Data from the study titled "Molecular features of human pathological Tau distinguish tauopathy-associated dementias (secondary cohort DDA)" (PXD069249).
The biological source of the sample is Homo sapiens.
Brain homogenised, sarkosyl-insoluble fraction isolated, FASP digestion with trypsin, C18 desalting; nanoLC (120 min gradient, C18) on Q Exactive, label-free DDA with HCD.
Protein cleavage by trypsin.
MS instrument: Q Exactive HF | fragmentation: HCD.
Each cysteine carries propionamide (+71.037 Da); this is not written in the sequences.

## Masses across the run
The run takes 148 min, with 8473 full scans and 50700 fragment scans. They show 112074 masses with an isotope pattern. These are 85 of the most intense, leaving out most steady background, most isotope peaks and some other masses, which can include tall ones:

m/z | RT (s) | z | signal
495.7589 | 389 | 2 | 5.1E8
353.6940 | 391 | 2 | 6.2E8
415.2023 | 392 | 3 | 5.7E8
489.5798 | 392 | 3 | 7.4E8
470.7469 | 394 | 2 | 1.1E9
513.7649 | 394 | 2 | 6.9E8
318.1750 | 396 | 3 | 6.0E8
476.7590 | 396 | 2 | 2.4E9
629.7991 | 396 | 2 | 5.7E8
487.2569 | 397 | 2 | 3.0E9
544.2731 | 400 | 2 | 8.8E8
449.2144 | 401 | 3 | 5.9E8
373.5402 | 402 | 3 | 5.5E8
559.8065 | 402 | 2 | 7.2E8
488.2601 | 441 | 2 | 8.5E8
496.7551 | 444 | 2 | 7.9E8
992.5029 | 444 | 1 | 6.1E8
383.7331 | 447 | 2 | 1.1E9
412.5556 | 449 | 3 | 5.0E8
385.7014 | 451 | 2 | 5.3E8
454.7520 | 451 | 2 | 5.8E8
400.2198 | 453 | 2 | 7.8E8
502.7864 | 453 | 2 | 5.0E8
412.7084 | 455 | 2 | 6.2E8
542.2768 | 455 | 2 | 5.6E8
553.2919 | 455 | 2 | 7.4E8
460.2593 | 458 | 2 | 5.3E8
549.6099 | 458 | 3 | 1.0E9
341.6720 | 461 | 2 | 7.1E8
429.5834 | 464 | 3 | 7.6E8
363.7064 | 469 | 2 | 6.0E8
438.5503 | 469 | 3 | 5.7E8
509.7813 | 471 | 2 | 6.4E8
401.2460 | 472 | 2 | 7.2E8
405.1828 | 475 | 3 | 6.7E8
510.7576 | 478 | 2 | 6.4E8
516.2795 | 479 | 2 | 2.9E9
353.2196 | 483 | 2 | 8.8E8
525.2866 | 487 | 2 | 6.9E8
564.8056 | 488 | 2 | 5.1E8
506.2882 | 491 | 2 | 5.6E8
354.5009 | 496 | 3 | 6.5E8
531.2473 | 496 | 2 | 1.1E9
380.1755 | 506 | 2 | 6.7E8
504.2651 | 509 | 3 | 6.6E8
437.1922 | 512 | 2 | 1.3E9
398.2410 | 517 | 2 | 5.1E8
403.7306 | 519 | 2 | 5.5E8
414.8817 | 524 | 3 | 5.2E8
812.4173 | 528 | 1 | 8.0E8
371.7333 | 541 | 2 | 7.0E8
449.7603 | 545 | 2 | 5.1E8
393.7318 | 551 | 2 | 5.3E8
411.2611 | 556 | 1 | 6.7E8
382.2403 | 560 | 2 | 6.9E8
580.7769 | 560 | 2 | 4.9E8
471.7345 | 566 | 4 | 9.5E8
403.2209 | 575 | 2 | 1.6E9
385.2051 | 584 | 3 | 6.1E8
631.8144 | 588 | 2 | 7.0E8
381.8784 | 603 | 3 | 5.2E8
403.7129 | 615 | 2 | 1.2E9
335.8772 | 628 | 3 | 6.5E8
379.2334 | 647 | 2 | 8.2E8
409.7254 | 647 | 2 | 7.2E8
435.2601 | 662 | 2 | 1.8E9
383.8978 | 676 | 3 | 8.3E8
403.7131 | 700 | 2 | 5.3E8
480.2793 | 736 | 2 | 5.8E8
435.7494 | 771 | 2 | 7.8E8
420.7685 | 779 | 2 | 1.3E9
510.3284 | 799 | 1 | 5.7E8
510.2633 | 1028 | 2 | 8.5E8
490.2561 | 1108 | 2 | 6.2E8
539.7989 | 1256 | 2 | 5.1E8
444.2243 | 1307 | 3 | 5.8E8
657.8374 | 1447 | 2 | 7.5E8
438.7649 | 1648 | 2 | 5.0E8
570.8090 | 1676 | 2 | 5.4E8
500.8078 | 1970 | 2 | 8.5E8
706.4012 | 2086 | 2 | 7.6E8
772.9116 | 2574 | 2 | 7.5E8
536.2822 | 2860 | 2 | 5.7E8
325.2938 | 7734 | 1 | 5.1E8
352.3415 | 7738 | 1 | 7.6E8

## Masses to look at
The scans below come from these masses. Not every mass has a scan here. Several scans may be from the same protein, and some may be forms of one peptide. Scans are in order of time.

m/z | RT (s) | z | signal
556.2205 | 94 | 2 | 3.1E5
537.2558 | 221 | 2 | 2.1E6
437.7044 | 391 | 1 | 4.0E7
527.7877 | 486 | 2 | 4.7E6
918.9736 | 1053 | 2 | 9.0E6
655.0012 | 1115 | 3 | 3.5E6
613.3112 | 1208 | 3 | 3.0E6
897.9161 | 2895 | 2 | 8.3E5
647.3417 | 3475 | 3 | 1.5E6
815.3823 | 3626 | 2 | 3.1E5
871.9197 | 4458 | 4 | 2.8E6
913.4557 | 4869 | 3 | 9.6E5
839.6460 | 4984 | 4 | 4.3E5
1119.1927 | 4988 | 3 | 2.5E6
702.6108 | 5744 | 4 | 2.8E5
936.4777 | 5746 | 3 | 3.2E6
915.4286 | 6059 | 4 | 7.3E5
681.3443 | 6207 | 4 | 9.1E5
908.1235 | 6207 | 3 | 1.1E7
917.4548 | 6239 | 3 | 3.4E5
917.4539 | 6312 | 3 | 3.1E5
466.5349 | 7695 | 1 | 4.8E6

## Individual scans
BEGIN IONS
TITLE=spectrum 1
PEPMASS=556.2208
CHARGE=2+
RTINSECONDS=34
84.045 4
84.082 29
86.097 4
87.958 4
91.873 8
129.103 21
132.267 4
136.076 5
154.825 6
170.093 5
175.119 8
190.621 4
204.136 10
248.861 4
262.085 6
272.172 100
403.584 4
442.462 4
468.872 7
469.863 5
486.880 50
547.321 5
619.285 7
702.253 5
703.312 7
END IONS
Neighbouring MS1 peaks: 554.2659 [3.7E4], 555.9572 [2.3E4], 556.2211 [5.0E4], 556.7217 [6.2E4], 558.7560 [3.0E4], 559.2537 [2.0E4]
Peptide: NM[+15.9949]M[+15.9949]AACDPR
Confidence: 99%
Other possibilities: -
Labelled peaks:
mz,ion
175.119,y1 +R
272.172,y2 +P
703.312,y6
262.085,b2 +NM[+15.9949]

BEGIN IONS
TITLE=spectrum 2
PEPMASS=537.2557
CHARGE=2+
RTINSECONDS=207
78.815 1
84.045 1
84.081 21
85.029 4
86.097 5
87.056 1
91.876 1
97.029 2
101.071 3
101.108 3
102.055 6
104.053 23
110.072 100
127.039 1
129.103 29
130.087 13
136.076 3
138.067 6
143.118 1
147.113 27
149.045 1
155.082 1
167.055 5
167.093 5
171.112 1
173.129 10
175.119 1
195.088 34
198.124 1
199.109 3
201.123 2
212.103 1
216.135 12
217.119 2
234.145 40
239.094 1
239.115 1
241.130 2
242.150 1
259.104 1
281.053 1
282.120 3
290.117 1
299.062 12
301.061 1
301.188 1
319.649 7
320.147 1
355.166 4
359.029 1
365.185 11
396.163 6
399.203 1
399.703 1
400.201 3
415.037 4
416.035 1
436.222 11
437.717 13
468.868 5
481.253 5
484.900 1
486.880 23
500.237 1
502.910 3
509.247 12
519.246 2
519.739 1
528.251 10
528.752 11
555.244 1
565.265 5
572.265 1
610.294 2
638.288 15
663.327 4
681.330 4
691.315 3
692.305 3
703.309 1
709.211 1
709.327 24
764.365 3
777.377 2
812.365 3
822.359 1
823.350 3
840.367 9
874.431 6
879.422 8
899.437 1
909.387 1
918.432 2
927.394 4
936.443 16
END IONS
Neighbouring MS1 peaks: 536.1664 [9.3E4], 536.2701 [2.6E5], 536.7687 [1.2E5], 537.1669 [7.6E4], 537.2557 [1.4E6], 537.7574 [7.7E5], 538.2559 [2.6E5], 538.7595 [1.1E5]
Peptide: HGSNIEAMSK
Confidence: 99%
Other possibilities: -
Labelled peaks:
mz,ion
147.113,y1 +K
234.145,y2 +S
365.185,y3 +M
436.222,y4 +A
565.265,y5 +E
879.422,y8 +SNI
936.443,y9 +G
195.088,b2 +HG
282.120,b3 +S
396.163,b4 +N
509.247,b5 +I
638.288,b6 +E
319.649,b6^2
709.327,b7 +A
355.166,b7^2
840.367,b8 +M
927.394,b9 +S
129.103,y1-H2O
130.087,y1-NH3
216.135,y2-H2O
217.119,y2-NH3
918.432,y9-H2O
691.315,b7-H2O
692.305,b7-NH3
822.359,b8-H2O
909.387,b9-H2O
167.093,a2
481.253,a5
610.294,a6
681.330,a7
528.251,parent-H2O^2
259.104,int GSN
290.117,int AMS
84.045,immonium E-H2O
84.081,immonium K-NH3
86.097,immonium L/I
87.056,immonium N
101.108,immonium K
102.055,immonium E
104.053,immonium M
110.072,immonium H
528.752,parent-H2O^2 iso1

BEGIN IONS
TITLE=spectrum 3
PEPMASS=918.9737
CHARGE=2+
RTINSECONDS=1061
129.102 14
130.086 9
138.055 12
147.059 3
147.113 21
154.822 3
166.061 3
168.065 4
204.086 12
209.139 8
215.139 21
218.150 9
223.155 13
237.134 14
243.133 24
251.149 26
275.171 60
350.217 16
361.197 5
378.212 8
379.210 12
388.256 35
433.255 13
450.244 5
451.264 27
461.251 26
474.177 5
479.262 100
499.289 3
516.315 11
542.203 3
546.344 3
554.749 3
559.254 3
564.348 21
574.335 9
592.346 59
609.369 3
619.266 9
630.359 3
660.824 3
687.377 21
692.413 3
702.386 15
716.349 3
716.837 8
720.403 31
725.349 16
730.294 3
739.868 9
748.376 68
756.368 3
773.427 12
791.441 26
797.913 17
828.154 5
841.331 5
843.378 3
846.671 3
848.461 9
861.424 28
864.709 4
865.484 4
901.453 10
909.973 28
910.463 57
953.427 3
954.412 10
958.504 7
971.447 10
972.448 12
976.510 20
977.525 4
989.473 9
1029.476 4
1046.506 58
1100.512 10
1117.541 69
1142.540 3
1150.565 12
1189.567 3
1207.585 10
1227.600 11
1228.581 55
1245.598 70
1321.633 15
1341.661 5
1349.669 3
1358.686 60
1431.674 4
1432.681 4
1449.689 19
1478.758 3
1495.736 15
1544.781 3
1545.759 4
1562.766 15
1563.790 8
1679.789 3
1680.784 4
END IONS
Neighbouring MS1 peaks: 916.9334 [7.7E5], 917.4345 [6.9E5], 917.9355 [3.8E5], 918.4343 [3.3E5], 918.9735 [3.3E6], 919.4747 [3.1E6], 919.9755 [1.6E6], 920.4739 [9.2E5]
Peptide: EIVHIQAGQCGNQIGAK
Confidence: 50%
Other possibilities: EIVHLQAGQCGNQIGAK (prob. 50%)
Labelled peaks for the first candidate:
mz,ion
147.113,y1 +K
218.150,y2 +A
275.171,y3 +G
388.256,y4 +I
516.315,y5 +Q
630.359,y6 +N
687.377,y7 +G
861.424,y8 +C
1046.506,y10 +GQ
1117.541,y11 +A
1245.598,y12 +Q
1358.686,y13 +I
1495.736,y14 +H
748.376,y14^2
797.913,y15^2 +V
243.133,b2 +EI
479.262,b4 +VH
592.346,b5 +I
720.403,b6 +Q
791.441,b7 +A
848.461,b8 +G
1150.565,b10 +QC
1207.585,b11 +G
1321.633,b12 +N
1449.689,b13 +Q
725.349,b13^2
1562.766,b14 +I
129.102,y1-H2O
130.086,y1-NH3
499.289,y5-NH3
972.448,y9-NH3
1029.476,y10-NH3
1100.512,y11-NH3
1228.581,y12-NH3
1341.661,y13-NH3
739.868,y14-NH3^2
461.251,b4-H2O
574.335,b5-H2O
702.386,b6-H2O
773.427,b7-H2O
958.504,b9-H2O
1189.567,b11-H2O
1431.674,b13-H2O
716.349,b13-H2O^2
716.837,b13-NH3^2
1545.759,b14-NH3
215.139,a2
451.264,a4
564.348,a5
692.413,a6
909.973,parent-H2O^2
910.463,parent-NH3^2
209.139,int VH-CO
223.155,int HI-CO
237.134,int VH
251.149,int HI
350.217,int IVH
379.210,int HIQ
450.244,int HIQA
474.177,int QCGN
1432.681,b13-H2O iso1

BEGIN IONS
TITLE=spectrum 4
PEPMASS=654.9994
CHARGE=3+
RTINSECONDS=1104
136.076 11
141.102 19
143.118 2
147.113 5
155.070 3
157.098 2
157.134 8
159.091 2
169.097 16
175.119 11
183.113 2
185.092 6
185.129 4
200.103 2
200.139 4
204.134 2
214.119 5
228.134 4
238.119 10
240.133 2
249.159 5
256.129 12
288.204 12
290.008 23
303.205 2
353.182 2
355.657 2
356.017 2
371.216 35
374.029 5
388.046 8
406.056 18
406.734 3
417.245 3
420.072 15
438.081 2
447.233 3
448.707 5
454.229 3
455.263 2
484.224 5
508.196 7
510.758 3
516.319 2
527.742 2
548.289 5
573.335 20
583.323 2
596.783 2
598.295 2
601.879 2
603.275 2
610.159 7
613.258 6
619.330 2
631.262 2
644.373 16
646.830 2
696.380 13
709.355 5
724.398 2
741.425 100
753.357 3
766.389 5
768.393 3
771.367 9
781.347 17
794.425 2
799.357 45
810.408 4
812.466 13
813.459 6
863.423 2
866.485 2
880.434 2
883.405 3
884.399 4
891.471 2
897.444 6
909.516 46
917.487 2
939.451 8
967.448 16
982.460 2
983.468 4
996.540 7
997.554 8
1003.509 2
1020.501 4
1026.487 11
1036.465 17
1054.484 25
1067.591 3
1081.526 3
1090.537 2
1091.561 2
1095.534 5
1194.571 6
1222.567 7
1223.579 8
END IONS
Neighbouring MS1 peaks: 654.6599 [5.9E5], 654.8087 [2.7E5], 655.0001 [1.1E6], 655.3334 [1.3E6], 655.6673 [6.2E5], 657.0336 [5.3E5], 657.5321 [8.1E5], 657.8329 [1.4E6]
Peptide: EESREPAPASPAPAGVEIR
Confidence: 99%
Other possibilities: -
Labelled peaks:
mz,ion
175.119,y1 +R
288.204,y2 +I
417.245,y3 +E
516.319,y4 +V
573.335,y5 +G
644.373,y6 +A
741.425,y7 +P
371.216,y7^2
812.466,y8 +A
406.734,y8^2
909.516,y9 +P
455.263,y9^2
996.540,y10 +S
1067.591,y11 +A
917.487,y18^2
631.262,b5
799.357,b7 +PA
448.707,b8^2 +P
967.448,b9 +A
484.224,b9^2
1054.484,b10 +S
527.742,b10^2
1222.567,b12 +PA
724.398,y7-NH3
613.258,b5-H2O
355.657,b6-H2O^2
781.347,b7-H2O
1036.465,b10-H2O
603.275,b12-NH3^2
771.367,a7
939.451,a9
1026.487,a10
1194.571,a12
141.102,int PA-CO
157.098,int GV
169.097,int PA
185.092,int SP
228.134,int AGV
238.119,int PAS-H2O
240.133,int APA
256.129,int PAS
353.182,int PASP
454.229,int PAGVE
1223.579,b12 iso1

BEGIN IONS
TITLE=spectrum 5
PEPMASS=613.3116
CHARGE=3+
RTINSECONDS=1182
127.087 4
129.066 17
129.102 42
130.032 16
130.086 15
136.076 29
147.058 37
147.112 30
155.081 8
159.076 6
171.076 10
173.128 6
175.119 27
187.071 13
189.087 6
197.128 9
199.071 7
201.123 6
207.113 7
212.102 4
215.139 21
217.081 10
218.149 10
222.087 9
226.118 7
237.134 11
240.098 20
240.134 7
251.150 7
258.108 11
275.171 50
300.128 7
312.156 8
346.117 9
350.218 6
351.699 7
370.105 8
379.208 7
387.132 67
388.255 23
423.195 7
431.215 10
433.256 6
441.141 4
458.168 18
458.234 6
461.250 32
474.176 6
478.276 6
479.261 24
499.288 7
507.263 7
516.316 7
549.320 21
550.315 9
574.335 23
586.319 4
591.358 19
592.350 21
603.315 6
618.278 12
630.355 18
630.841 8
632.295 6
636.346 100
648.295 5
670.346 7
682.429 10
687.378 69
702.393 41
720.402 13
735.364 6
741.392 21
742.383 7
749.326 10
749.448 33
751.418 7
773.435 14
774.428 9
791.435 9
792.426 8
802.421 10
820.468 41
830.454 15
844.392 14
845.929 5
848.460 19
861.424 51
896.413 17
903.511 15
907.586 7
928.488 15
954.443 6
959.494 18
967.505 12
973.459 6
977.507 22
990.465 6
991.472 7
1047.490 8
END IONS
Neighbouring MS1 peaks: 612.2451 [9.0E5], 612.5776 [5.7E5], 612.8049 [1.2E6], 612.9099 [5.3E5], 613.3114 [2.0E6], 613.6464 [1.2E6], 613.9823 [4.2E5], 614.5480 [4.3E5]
Peptide: EIVHIQAGQ[+0.9840]CGNQIGAK
Confidence: 50%
Other possibilities: EIVHLQAGQ[+0.9840]CGNQIGAK (prob. 50%)
Labelled peaks for the first candidate:
mz,ion
147.112,y1 +K
218.149,y2 +A
275.171,y3 +G
388.255,y4 +I
516.316,y5 +Q
630.355,y6 +N
687.378,y7 +G
861.424,y8 +C
431.215,y8^2
990.465,y9 +Q[+0.9840]
1047.490,y10 +G
479.261,b4
240.134,b4^2
592.350,b5 +I
720.402,b6 +Q
791.435,b7 +A
848.460,b8 +G
977.507,b9 +Q[+0.9840]
129.102,y1-H2O
130.086,y1-NH3
201.123,y2-NH3
499.288,y5-NH3
670.346,y7-NH3
844.392,y8-NH3
461.250,b4-H2O
574.335,b5-H2O
702.393,b6-H2O
351.699,b6-H2O^2
773.435,b7-H2O
830.454,b8-H2O
959.494,b9-H2O
215.139,a2
820.468,a8
129.066,int AG
159.076,int GQ[+0.9840]-CO
187.071,int GQ[+0.9840]
237.134,int VH
251.150,int HI
258.108,int AGQ[+0.9840]
300.128,int GNQ
346.117,int CGN
350.218,int IVH
379.208,int HIQ
474.176,int CGNQ
478.276,int VHIQ
991.472,y9 iso1

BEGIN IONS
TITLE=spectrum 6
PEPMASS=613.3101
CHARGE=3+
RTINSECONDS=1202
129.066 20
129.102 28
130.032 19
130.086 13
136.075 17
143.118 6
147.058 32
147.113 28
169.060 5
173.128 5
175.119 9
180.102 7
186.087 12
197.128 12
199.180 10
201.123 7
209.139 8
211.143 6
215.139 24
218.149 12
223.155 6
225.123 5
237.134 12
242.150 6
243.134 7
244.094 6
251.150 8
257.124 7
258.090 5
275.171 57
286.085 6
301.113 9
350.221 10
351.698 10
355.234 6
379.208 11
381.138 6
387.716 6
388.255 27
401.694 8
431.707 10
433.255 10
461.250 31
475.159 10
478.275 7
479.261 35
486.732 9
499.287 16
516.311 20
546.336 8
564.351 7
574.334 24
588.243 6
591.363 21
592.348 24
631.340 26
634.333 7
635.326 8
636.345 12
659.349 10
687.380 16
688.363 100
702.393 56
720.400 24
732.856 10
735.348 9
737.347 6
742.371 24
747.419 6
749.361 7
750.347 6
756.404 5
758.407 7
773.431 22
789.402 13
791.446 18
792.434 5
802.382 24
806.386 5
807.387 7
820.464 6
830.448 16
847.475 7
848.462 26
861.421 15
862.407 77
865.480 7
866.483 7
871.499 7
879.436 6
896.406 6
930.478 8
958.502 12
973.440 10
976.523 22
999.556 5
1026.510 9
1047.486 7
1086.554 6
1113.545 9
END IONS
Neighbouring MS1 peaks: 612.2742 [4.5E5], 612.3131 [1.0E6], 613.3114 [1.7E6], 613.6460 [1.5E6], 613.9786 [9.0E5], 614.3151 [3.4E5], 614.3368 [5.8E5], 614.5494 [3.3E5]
Peptide: EIVHIQAGQCGN[+0.9840]QIGAK
Confidence: 50%
Other possibilities: EIVHLQAGQCGN[+0.9840]QIGAK (prob. 50%)
Labelled peaks for the first candidate:
mz,ion
147.113,y1 +K
218.149,y2 +A
275.171,y3 +G
388.255,y4 +I
516.311,y5 +Q
631.340,y6 +N[+0.9840]
688.363,y7 +G
862.407,y8 +C
431.707,y8^2
1047.486,y10 +GQ
243.134,b2 +EI
479.261,b4 +VH
592.348,b5 +I
720.400,b6 +Q
791.446,b7 +A
848.462,b8 +G
976.523,b9 +Q
129.102,y1-H2O
130.086,y1-NH3
201.123,y2-NH3
499.287,y5-NH3
973.440,y9-NH3
225.123,b2-H2O
461.250,b4-H2O
574.334,b5-H2O
702.393,b6-H2O
351.698,b6-H2O^2
773.431,b7-H2O
830.448,b8-H2O
958.502,b9-H2O
802.382,b15-NH3^2
215.139,a2
564.351,a5
820.464,a8
129.066,int AG
186.087,int GQ
209.139,int VH-CO
223.155,int HI-CO
237.134,int VH
242.150,int IQ
244.094,int N[+0.9840]Q
251.150,int HI
257.124,int QAG
301.113,int GN[+0.9840]Q
350.221,int IVH
379.208,int HIQ
475.159,int QCGN[+0.9840]
478.275,int VHIQ

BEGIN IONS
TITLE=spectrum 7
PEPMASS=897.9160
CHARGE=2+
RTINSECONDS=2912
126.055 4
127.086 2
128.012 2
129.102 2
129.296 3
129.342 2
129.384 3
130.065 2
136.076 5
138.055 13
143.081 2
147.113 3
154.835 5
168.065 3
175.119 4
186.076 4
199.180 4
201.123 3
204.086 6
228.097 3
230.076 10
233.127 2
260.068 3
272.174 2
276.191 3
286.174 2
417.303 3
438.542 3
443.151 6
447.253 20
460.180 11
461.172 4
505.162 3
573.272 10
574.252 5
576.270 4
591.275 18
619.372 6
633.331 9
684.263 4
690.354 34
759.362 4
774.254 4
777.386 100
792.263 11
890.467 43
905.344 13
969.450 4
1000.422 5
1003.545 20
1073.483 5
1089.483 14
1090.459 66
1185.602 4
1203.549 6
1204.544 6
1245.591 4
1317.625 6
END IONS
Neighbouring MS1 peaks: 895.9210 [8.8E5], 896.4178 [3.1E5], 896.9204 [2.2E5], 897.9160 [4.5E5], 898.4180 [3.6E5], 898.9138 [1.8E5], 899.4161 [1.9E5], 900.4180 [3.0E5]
Peptide: no confident match

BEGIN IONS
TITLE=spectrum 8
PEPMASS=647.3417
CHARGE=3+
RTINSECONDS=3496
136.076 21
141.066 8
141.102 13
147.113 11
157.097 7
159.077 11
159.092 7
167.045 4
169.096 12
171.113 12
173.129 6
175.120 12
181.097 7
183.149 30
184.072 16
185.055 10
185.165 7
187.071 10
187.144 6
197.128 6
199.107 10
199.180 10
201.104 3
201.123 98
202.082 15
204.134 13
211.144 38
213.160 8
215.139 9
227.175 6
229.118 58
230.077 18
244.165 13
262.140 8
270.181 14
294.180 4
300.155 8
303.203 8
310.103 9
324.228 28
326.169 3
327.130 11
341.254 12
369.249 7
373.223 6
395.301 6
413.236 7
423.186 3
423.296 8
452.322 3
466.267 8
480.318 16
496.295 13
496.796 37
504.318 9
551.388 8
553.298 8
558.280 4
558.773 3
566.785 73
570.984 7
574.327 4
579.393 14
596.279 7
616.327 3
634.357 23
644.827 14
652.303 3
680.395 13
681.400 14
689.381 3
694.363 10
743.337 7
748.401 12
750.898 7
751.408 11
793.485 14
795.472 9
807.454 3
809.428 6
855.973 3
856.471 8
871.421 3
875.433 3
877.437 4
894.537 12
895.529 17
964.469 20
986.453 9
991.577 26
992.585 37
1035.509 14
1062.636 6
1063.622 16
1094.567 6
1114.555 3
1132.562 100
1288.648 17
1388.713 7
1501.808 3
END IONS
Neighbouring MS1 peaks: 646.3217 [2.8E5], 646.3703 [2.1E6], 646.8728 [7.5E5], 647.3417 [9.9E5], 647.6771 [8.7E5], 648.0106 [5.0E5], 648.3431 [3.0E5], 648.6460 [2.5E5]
Peptide: NDPLLVGVPASENPFKDK
Confidence: 99%
Other possibilities: -
Labelled peaks:
mz,ion
147.113,y1 +K
262.140,y2 +D
634.357,y5 +PFK
748.401,y6 +N
877.437,y7 +E
964.469,y8 +S
1035.509,y9 +A
1132.562,y10 +P
566.785,y10^2
616.327,y11^2 +V
1288.648,y12 +G
644.827,y12^2
694.363,y13^2 +V
750.898,y14^2 +L
807.454,y15^2 +L
855.973,y16^2 +P
570.984,y16^3
230.077,b2 +ND
327.130,b3 +P
553.298,b5 +LL
1114.555,y10-H2O
558.280,y10-NH3^2
310.103,b3-NH3
423.186,b4-NH3
202.082,a2
270.181,int LVG
324.228,int PLL
326.169,int DPL
369.249,int LVGV
373.223,int PFK
423.296,int PLLV
480.318,int PLLVG
Likely also present: DIAPTLTLYVGK (2+), giving y2 204.134, b2 229.118, b3 300.155, y3 303.203, y4 466.267, y6 680.395, y7 793.485, y9 991.577

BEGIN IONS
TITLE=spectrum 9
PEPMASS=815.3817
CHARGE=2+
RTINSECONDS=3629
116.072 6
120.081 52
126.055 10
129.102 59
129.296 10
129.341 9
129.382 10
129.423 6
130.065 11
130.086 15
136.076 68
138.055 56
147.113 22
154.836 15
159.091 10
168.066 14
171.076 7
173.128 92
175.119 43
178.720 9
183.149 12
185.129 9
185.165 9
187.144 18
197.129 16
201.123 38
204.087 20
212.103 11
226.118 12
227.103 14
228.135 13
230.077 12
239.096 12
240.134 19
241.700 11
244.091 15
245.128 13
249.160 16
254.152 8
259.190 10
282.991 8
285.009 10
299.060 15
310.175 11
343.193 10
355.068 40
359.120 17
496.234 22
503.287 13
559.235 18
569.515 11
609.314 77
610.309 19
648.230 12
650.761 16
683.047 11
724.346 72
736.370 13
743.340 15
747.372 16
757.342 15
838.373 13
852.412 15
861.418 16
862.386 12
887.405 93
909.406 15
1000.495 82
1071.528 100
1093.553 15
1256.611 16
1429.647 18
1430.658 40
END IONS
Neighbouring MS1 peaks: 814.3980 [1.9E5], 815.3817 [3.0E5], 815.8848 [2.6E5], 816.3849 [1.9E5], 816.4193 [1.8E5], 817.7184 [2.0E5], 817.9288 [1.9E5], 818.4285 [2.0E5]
Peptide: SIDNEALYDICFR
Confidence: 99%
Other possibilities: -
Labelled peaks:
mz,ion
175.119,y1 +R
496.234,y3 +CF
609.314,y4 +I
724.346,y5 +D
887.405,y6 +Y
1000.495,y7 +L
1071.528,y8 +A
1429.647,y11 +DNE
201.123,b2 +SI
559.235,b5 +DNE
173.128,a2
185.129,int AL
230.077,int DN
244.091,int NE
359.120,int DNE
120.081,immonium F
136.076,immonium Y

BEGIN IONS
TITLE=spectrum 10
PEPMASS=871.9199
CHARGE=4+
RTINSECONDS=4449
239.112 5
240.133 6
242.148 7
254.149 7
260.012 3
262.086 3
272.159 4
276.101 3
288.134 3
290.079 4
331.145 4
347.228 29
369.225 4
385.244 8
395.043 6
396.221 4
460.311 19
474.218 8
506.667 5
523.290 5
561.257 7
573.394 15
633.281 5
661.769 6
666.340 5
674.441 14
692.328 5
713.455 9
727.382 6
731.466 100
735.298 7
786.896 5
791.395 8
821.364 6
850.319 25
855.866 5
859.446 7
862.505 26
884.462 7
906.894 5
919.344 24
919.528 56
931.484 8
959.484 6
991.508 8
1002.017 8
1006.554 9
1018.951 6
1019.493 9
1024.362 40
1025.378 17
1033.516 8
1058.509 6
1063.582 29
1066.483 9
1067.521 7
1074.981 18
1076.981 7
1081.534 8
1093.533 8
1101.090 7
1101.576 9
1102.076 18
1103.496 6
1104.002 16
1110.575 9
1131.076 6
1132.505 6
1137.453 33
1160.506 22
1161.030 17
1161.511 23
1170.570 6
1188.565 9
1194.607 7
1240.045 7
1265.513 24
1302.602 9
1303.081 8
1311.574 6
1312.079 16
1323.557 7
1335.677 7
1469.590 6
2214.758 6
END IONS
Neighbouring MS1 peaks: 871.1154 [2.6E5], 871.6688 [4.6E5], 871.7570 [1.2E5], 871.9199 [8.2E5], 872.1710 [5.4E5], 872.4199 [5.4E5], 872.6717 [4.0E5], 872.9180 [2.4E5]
Peptide: KESESCDCLQGFQLTHSLGGGTGSGMGTLLISK as its M+1 isotope
Confidence: 75%
Other possibilities: KESESCDCLQGFQ[+0.9840]LTHSLGGGTGSGMGTLLISK (prob. 10%)
Labelled peaks for the first candidate:
mz,ion
347.228,y3 +ISK
460.311,y4 +L
573.394,y5 +L
674.441,y6 +T
731.466,y7 +G
862.505,y8 +M
919.528,y9 +G
1006.554,y10 +S
1063.582,y11 +G
1335.677,y15
474.218,b4
561.257,b5 +S
735.298,b6 +C
850.319,b7 +D
1024.362,b8 +C
1137.453,b9 +L
1265.513,b10 +Q
661.769,b11^2 +G
1469.590,b12 +F
855.866,b14^2 +QL
1074.981,b18^2
1103.496,b19^2 +G
1160.506,b21^2 +GG
1311.574,b25^2
713.455,y7-H2O
523.290,y11-H2O^2
1101.576,y23-NH3^2
240.133,b2-H2O
1066.483,b18-NH3^2
1303.081,b25-NH3^2
239.112,int TH
242.148,int LQ
254.149,int GTL-H2O
262.086,int SC
272.159,int GTL
276.101,int SGM
288.134,int CL
290.079,int CD
385.244,int GTLL
1102.076,y23-NH3^2 iso1
1104.002,b19^2 iso1
1312.079,b25^2 iso1

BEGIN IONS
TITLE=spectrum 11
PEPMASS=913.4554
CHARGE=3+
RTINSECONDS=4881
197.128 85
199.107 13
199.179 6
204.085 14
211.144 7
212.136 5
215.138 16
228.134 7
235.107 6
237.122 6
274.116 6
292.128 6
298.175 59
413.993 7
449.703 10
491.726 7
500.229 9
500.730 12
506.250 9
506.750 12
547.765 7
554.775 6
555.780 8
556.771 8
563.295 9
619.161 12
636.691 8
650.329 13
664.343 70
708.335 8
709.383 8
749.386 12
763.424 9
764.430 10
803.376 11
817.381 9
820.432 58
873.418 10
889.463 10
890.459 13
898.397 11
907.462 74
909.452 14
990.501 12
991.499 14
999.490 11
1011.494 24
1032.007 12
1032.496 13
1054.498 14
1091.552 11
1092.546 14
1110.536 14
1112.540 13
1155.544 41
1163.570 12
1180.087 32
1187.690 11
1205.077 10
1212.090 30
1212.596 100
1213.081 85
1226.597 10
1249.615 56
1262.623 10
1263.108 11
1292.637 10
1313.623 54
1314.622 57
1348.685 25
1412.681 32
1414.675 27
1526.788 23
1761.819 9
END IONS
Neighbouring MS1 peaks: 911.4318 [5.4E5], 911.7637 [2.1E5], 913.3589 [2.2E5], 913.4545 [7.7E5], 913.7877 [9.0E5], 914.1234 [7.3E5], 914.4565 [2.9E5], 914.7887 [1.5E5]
Peptide: LTTPTYGDLNHLVSATM[+15.9949]SGVTTCLR
Confidence: 99%
Other possibilities: -
Labelled peaks:
mz,ion
563.295,y4
664.343,y5 +T
820.432,y7 +GV
907.462,y8 +S
1054.498,y9 +M[+15.9949]
1155.544,y10 +T
1313.623,y12 +SA
1412.681,y13 +V
1163.570,y21^2
1212.090,y22^2 +P
215.138,b2 +LT
889.463,y8-H2O
990.501,y9-CH4SO
1091.552,y10-CH4SO
1249.615,y12-CH4SO
1348.685,y13-CH4SO
1180.087,y22-CH4SO^2
197.128,b2-H2O
298.175,b3-H2O
991.499,y9-CH4SO iso1
1314.622,y12 iso1

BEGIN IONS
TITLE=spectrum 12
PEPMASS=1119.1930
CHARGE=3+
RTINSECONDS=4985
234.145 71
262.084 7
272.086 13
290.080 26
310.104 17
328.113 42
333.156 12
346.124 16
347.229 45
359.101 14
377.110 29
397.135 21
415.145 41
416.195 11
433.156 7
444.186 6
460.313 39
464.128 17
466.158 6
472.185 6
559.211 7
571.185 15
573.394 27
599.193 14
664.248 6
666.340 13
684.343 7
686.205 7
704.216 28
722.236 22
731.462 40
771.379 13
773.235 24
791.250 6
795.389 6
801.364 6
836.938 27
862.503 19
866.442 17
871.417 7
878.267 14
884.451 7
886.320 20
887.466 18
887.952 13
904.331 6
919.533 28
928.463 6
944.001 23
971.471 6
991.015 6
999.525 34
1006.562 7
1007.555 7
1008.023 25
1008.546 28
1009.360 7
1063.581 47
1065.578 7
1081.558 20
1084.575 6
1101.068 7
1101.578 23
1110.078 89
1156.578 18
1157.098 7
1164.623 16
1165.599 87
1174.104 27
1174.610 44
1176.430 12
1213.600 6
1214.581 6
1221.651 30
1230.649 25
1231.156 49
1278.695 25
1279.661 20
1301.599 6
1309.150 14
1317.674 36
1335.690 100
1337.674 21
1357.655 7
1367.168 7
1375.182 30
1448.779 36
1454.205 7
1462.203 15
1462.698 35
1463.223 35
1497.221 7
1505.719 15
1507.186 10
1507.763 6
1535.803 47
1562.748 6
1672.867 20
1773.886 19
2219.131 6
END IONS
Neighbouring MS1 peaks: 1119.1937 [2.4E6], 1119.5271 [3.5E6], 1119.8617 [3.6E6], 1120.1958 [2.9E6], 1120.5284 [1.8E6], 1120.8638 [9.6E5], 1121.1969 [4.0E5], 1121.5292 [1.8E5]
Peptide: ESESCDCLQGFQLTHSLGGGTGSGMGTLLISK
Confidence: 99%
Other possibilities: -
Labelled peaks:
mz,ion
234.145,y2 +SK
347.229,y3 +I
460.313,y4 +L
573.394,y5 +L
731.462,y7 +GT
862.503,y8 +M
919.533,y9 +G
1006.562,y10 +S
1063.581,y11 +G
1164.623,y12 +T
1221.651,y13 +G
1335.690,y15 +GG
1448.779,y16 +L
1535.803,y17 +S
1672.867,y18 +H
836.938,y18^2
887.466,y19^2 +T
944.001,y20^2 +L
1008.023,y21^2 +Q
1081.558,y22^2 +F
2219.131,y23 +G
1110.078,y23^2
1174.104,y24^2 +Q
1230.649,y25^2 +L
1317.674,y26^2 +C
1375.182,y27^2 +D
1462.203,y28^2 +C
1505.719,y29^2 +S
346.124,b3 +ESE
433.156,b4 +S
722.236,b6 +CD
1009.360,b8 +CL
999.525,y21-NH3^2
1101.068,y23-H2O^2
1101.578,y23-NH3^2
1165.599,y24-NH3^2
1309.150,y26-NH3^2
1497.221,y29-NH3^2
328.113,b3-H2O
415.145,b4-H2O
704.216,b6-H2O
878.267,b7-H2O
1176.430,b10-H2O
262.084,int SC
290.080,int CD
333.156,int QGF
359.101,int SCD-H2O
377.110,int SCD
416.195,int CLQ
464.128,int CDC
1174.610,y24^2 iso1
1231.156,y25^2 iso1
1462.698,y28^2 iso1

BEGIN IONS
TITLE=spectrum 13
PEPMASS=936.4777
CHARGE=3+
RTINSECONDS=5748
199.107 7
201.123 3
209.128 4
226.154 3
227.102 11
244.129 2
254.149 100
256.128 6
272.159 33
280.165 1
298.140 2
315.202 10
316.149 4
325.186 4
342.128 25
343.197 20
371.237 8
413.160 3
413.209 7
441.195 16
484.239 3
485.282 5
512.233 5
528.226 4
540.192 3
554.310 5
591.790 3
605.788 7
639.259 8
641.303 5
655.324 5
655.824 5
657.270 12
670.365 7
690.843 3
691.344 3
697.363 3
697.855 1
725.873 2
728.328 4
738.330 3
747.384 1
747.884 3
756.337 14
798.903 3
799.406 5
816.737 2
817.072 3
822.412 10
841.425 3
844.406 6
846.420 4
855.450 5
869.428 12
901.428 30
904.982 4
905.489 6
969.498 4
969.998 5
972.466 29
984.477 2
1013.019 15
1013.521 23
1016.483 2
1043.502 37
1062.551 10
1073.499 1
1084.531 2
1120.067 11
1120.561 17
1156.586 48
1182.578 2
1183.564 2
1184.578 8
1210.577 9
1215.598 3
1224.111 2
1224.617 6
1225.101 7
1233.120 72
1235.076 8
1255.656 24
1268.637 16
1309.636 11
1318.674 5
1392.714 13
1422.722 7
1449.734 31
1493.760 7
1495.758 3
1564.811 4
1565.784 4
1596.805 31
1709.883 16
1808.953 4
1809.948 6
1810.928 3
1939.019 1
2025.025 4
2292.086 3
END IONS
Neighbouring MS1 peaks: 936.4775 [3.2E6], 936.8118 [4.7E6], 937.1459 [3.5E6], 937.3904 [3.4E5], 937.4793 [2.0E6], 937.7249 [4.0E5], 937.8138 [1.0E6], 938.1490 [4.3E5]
Peptide: ATVAPEDVSEVIFGHVLAAGCGQNPVR
Confidence: 99%
Other possibilities: -
Labelled peaks:
mz,ion
371.237,y3 +PVR
485.282,y4 +N
670.365,y6 +GQ
844.406,y7 +C
901.428,y8 +G
972.466,y9 +A
1043.502,y10 +A
1156.586,y11 +L
1255.656,y12 +V
1392.714,y13 +H
1449.734,y14 +G
1596.805,y15 +F
798.903,y15^2
1709.883,y16 +I
855.450,y16^2
1808.953,y17 +V
904.982,y17^2
969.498,y18^2 +E
2025.025,y19 +S
1013.019,y19^2
1062.551,y20^2 +V
1120.067,y21^2 +D
1184.578,y22^2 +E
1233.120,y23^2 +P
1268.637,y24^2 +A
272.159,b3 +ATV
343.197,b4 +A
1224.111,y23-H2O^2
254.149,b3-H2O
325.186,b4-H2O
1210.577,b24-NH3^2
315.202,a4
199.107,int PE-CO
201.123,int TV
227.102,int PE
298.140,int APE
316.149,int VSE
342.128,int PED
441.195,int PEDV
528.226,int PEDVS
657.270,int PEDVSE
799.406,y15^2 iso1
905.489,y17^2 iso1
969.998,y18^2 iso1
1013.521,y19^2 iso1
1120.561,y21^2 iso1
1809.948,y17 iso1

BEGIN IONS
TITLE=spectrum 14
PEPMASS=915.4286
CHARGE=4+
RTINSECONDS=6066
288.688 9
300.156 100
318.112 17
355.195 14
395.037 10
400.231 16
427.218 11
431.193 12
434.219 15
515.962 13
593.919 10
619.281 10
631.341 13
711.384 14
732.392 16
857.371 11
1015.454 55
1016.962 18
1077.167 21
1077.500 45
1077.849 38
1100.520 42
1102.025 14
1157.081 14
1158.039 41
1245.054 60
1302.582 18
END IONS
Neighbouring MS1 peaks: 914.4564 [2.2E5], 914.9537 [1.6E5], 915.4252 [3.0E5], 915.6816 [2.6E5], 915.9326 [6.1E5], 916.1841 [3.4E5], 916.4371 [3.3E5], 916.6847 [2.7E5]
Peptide: IGEMPLTDSILCDGLTDAFHNCHMGITAENVAK
Confidence: 90%
Other possibilities: -
Labelled peaks:
mz,ion
631.341,y6
732.392,y7 +T
1015.454,y18^2
1100.520,y20^2 +GL
300.156,b3 +IGE
431.193,b4 +M
1158.039,b21^2
1245.054,b22^2 +C
318.112,int GEM
427.218,int PLTD

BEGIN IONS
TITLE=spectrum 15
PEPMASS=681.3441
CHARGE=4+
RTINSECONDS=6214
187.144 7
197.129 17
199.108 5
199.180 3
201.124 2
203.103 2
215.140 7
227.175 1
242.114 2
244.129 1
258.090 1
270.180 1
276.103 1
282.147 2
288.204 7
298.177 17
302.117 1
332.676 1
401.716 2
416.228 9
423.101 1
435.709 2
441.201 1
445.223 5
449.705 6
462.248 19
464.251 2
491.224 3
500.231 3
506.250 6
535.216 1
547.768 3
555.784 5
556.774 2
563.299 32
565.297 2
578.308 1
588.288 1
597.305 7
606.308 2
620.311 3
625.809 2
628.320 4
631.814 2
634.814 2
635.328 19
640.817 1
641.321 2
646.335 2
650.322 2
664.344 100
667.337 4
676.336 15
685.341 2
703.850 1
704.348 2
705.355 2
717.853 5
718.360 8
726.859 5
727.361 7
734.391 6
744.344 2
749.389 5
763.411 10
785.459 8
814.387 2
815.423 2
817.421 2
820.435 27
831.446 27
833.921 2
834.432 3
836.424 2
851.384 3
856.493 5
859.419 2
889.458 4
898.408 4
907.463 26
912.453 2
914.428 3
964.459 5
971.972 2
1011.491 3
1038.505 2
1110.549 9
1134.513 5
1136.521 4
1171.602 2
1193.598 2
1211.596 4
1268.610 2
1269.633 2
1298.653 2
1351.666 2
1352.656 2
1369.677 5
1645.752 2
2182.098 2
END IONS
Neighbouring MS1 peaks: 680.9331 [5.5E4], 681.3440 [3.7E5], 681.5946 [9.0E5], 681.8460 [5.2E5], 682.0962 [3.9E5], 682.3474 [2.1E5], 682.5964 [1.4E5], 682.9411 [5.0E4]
Relative to scan 11, this peptide measures about 16.00 Da lighter. Shared peaks include scan 11's b2, y4, y5, y7 and y8. Moved by the same mass: that scan's y9 to 1038.505.
Peptide: LTTPTYGDLNHLVSATMSGVTTCLR
Confidence: 90%
Other possibilities: -
Labelled peaks:
mz,ion
288.204,y2 +LR
462.248,y3 +C
563.299,y4 +T
664.344,y5 +T
332.676,y5^2
763.411,y6 +V
820.435,y7 +G
907.463,y8 +S
1038.505,y9 +M
215.140,b2 +LT
445.223,y3-NH3
646.335,y5-H2O
401.716,y7-H2O^2
889.458,y8-H2O
197.129,b2-H2O
298.177,b3-H2O
833.921,b16-H2O^2
971.972,b19-NH3^2
187.144,a2
199.108,int TP
201.124,int VT
203.103,int TT
244.129,int SGV
258.090,int TC-H2O
276.103,int TC

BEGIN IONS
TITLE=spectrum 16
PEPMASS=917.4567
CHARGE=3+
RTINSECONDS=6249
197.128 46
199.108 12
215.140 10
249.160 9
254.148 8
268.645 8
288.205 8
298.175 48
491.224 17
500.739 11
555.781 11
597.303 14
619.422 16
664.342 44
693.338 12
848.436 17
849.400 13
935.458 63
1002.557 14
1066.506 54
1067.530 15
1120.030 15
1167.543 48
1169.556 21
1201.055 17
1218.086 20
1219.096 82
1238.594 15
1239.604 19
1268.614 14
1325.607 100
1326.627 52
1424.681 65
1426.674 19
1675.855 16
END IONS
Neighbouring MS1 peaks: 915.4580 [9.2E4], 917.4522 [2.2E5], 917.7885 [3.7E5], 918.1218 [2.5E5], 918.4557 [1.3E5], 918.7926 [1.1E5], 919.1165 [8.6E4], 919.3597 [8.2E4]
Peptide: LTTPTYGDLNHLVSATMS[+27.9949]GVTTCLR
Confidence: 45%
Other possibilities: another sequence or form (prob. 55%)
Labelled peaks:
mz,ion
288.205,y2 +LR
664.342,y5 +TTC
935.458,y8 +S[+27.9949]GV
1066.506,y9 +M
1167.543,y10 +T
1238.594,y11 +A
1325.607,y12 +S
1424.681,y13 +V
1169.556,y21^2
1218.086,y22^2 +P
1268.614,y23^2 +T
215.140,b2 +LT
849.400,b8
197.128,b2-H2O
298.175,b3-H2O
199.108,int TP
1239.604,y11 iso1

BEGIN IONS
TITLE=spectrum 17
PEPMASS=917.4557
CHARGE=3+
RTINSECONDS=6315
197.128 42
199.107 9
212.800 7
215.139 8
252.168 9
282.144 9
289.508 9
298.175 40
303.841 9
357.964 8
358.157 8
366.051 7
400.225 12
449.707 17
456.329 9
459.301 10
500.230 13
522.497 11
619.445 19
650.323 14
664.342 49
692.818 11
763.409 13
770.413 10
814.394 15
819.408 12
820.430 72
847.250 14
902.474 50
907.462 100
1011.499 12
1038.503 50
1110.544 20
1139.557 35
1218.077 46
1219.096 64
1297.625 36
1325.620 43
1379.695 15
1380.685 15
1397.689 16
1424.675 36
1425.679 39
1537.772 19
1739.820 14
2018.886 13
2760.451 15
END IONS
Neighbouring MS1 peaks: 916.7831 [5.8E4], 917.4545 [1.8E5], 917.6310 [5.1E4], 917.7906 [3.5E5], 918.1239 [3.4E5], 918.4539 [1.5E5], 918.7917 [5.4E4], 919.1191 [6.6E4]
Peptide: LTTPTYGDLNHLVS[+27.9949]ATMSGVTTCLR
Confidence: 35%
Other possibilities: another sequence or form (prob. 65%)
Labelled peaks:
mz,ion
664.342,y5
763.409,y6 +V
820.430,y7 +G
907.462,y8 +S
1038.503,y9 +M
1139.557,y10 +T
1325.620,y12 +S[+27.9949]A
1424.675,y13 +V
1537.772,y14 +L
1218.077,y22^2
215.139,b2 +LT
1110.544,y20-NH3^2
197.128,b2-H2O
298.175,b3-H2O
199.107,int TP
1425.679,y13 iso1

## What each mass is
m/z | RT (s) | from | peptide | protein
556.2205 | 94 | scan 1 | NM[+15.9949]M[+15.9949]AACDPR | TUBB2A (or a close relative)
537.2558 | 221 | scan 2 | HGSNIEAMSK | ACAT2
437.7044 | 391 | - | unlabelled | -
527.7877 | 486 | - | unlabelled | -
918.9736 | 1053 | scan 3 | EIVHIQAGQCGNQIGAK (I or L uncertain) | TUBB2A (or a close relative)
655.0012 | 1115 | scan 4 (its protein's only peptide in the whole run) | EESREPAPASPAPAGVEIR | DPYSL3 (rests on one peptide)
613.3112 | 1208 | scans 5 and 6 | EIVHIQAGQ[+0.9840]CGNQIGAK (I or L uncertain) | TUBB2A (or a close relative)
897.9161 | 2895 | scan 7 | unlabelled | -
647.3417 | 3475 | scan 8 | NDPLLVGVPASENPFKDK | GNG7
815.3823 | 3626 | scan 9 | SIDNEALYDICFR | TUBB2A
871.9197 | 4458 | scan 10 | KESESCDCLQGFQLTHSLGGGTGSGMGTLLISK as its M+1 isotope (uncertain) | TUBB2A (or a close relative)
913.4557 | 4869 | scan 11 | LTTPTYGDLNHLVSATM[+15.9949]SGVTTCLR | TUBB2A (or a close relative)
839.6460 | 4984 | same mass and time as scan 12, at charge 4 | ESESCDCLQGFQLTHSLGGGTGSGMGTLLISK | TUBB2A (or a close relative)
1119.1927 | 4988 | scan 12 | ESESCDCLQGFQLTHSLGGGTGSGMGTLLISK | TUBB2A (or a close relative)
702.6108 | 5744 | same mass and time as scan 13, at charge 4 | ATVAPEDVSEVIFGHVLAAGCGQNPVR | ACAT2
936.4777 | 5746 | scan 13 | ATVAPEDVSEVIFGHVLAAGCGQNPVR | ACAT2
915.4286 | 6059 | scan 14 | IGEMPLTDSILCDGLTDAFHNCHMGITAENVAK | ACAT2
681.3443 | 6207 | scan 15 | LTTPTYGDLNHLVSATMSGVTTCLR | TUBB2A (or a close relative)
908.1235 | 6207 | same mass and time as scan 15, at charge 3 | LTTPTYGDLNHLVSATMSGVTTCLR | TUBB2A (or a close relative)
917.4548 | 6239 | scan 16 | LTTPTYGDLNHLVSATMS[+27.9949]GVTTCLR (only a guess) | TUBB2A (or a close relative), if the peptide is right
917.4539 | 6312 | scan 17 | LTTPTYGDLNHLVS[+27.9949]ATMSGVTTCLR (only a guess) | TUBB2A (or a close relative), if the peptide is right
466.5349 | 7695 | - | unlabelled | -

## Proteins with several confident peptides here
- Scans 1, 3, 5, 6, 9, 10, 11, 12 and 15: 6 peptides of Tubulin beta-2A chain (TUBB2A, Q13885). These scans cover residues 3-19, 122-154, 201-213, 217-241 and 298-306 of its 445 residues. 5 of the peptides could also come from a close relative. Scans 16 and 17 may belong here too.
- Scans 2, 13 and 14: 3 peptides of Acetyl-CoA acetyltransferase, cytosolic (ACAT2, Q9BWD1). These scans cover residues 45-71, 137-169 and 224-233 of its 397 residues.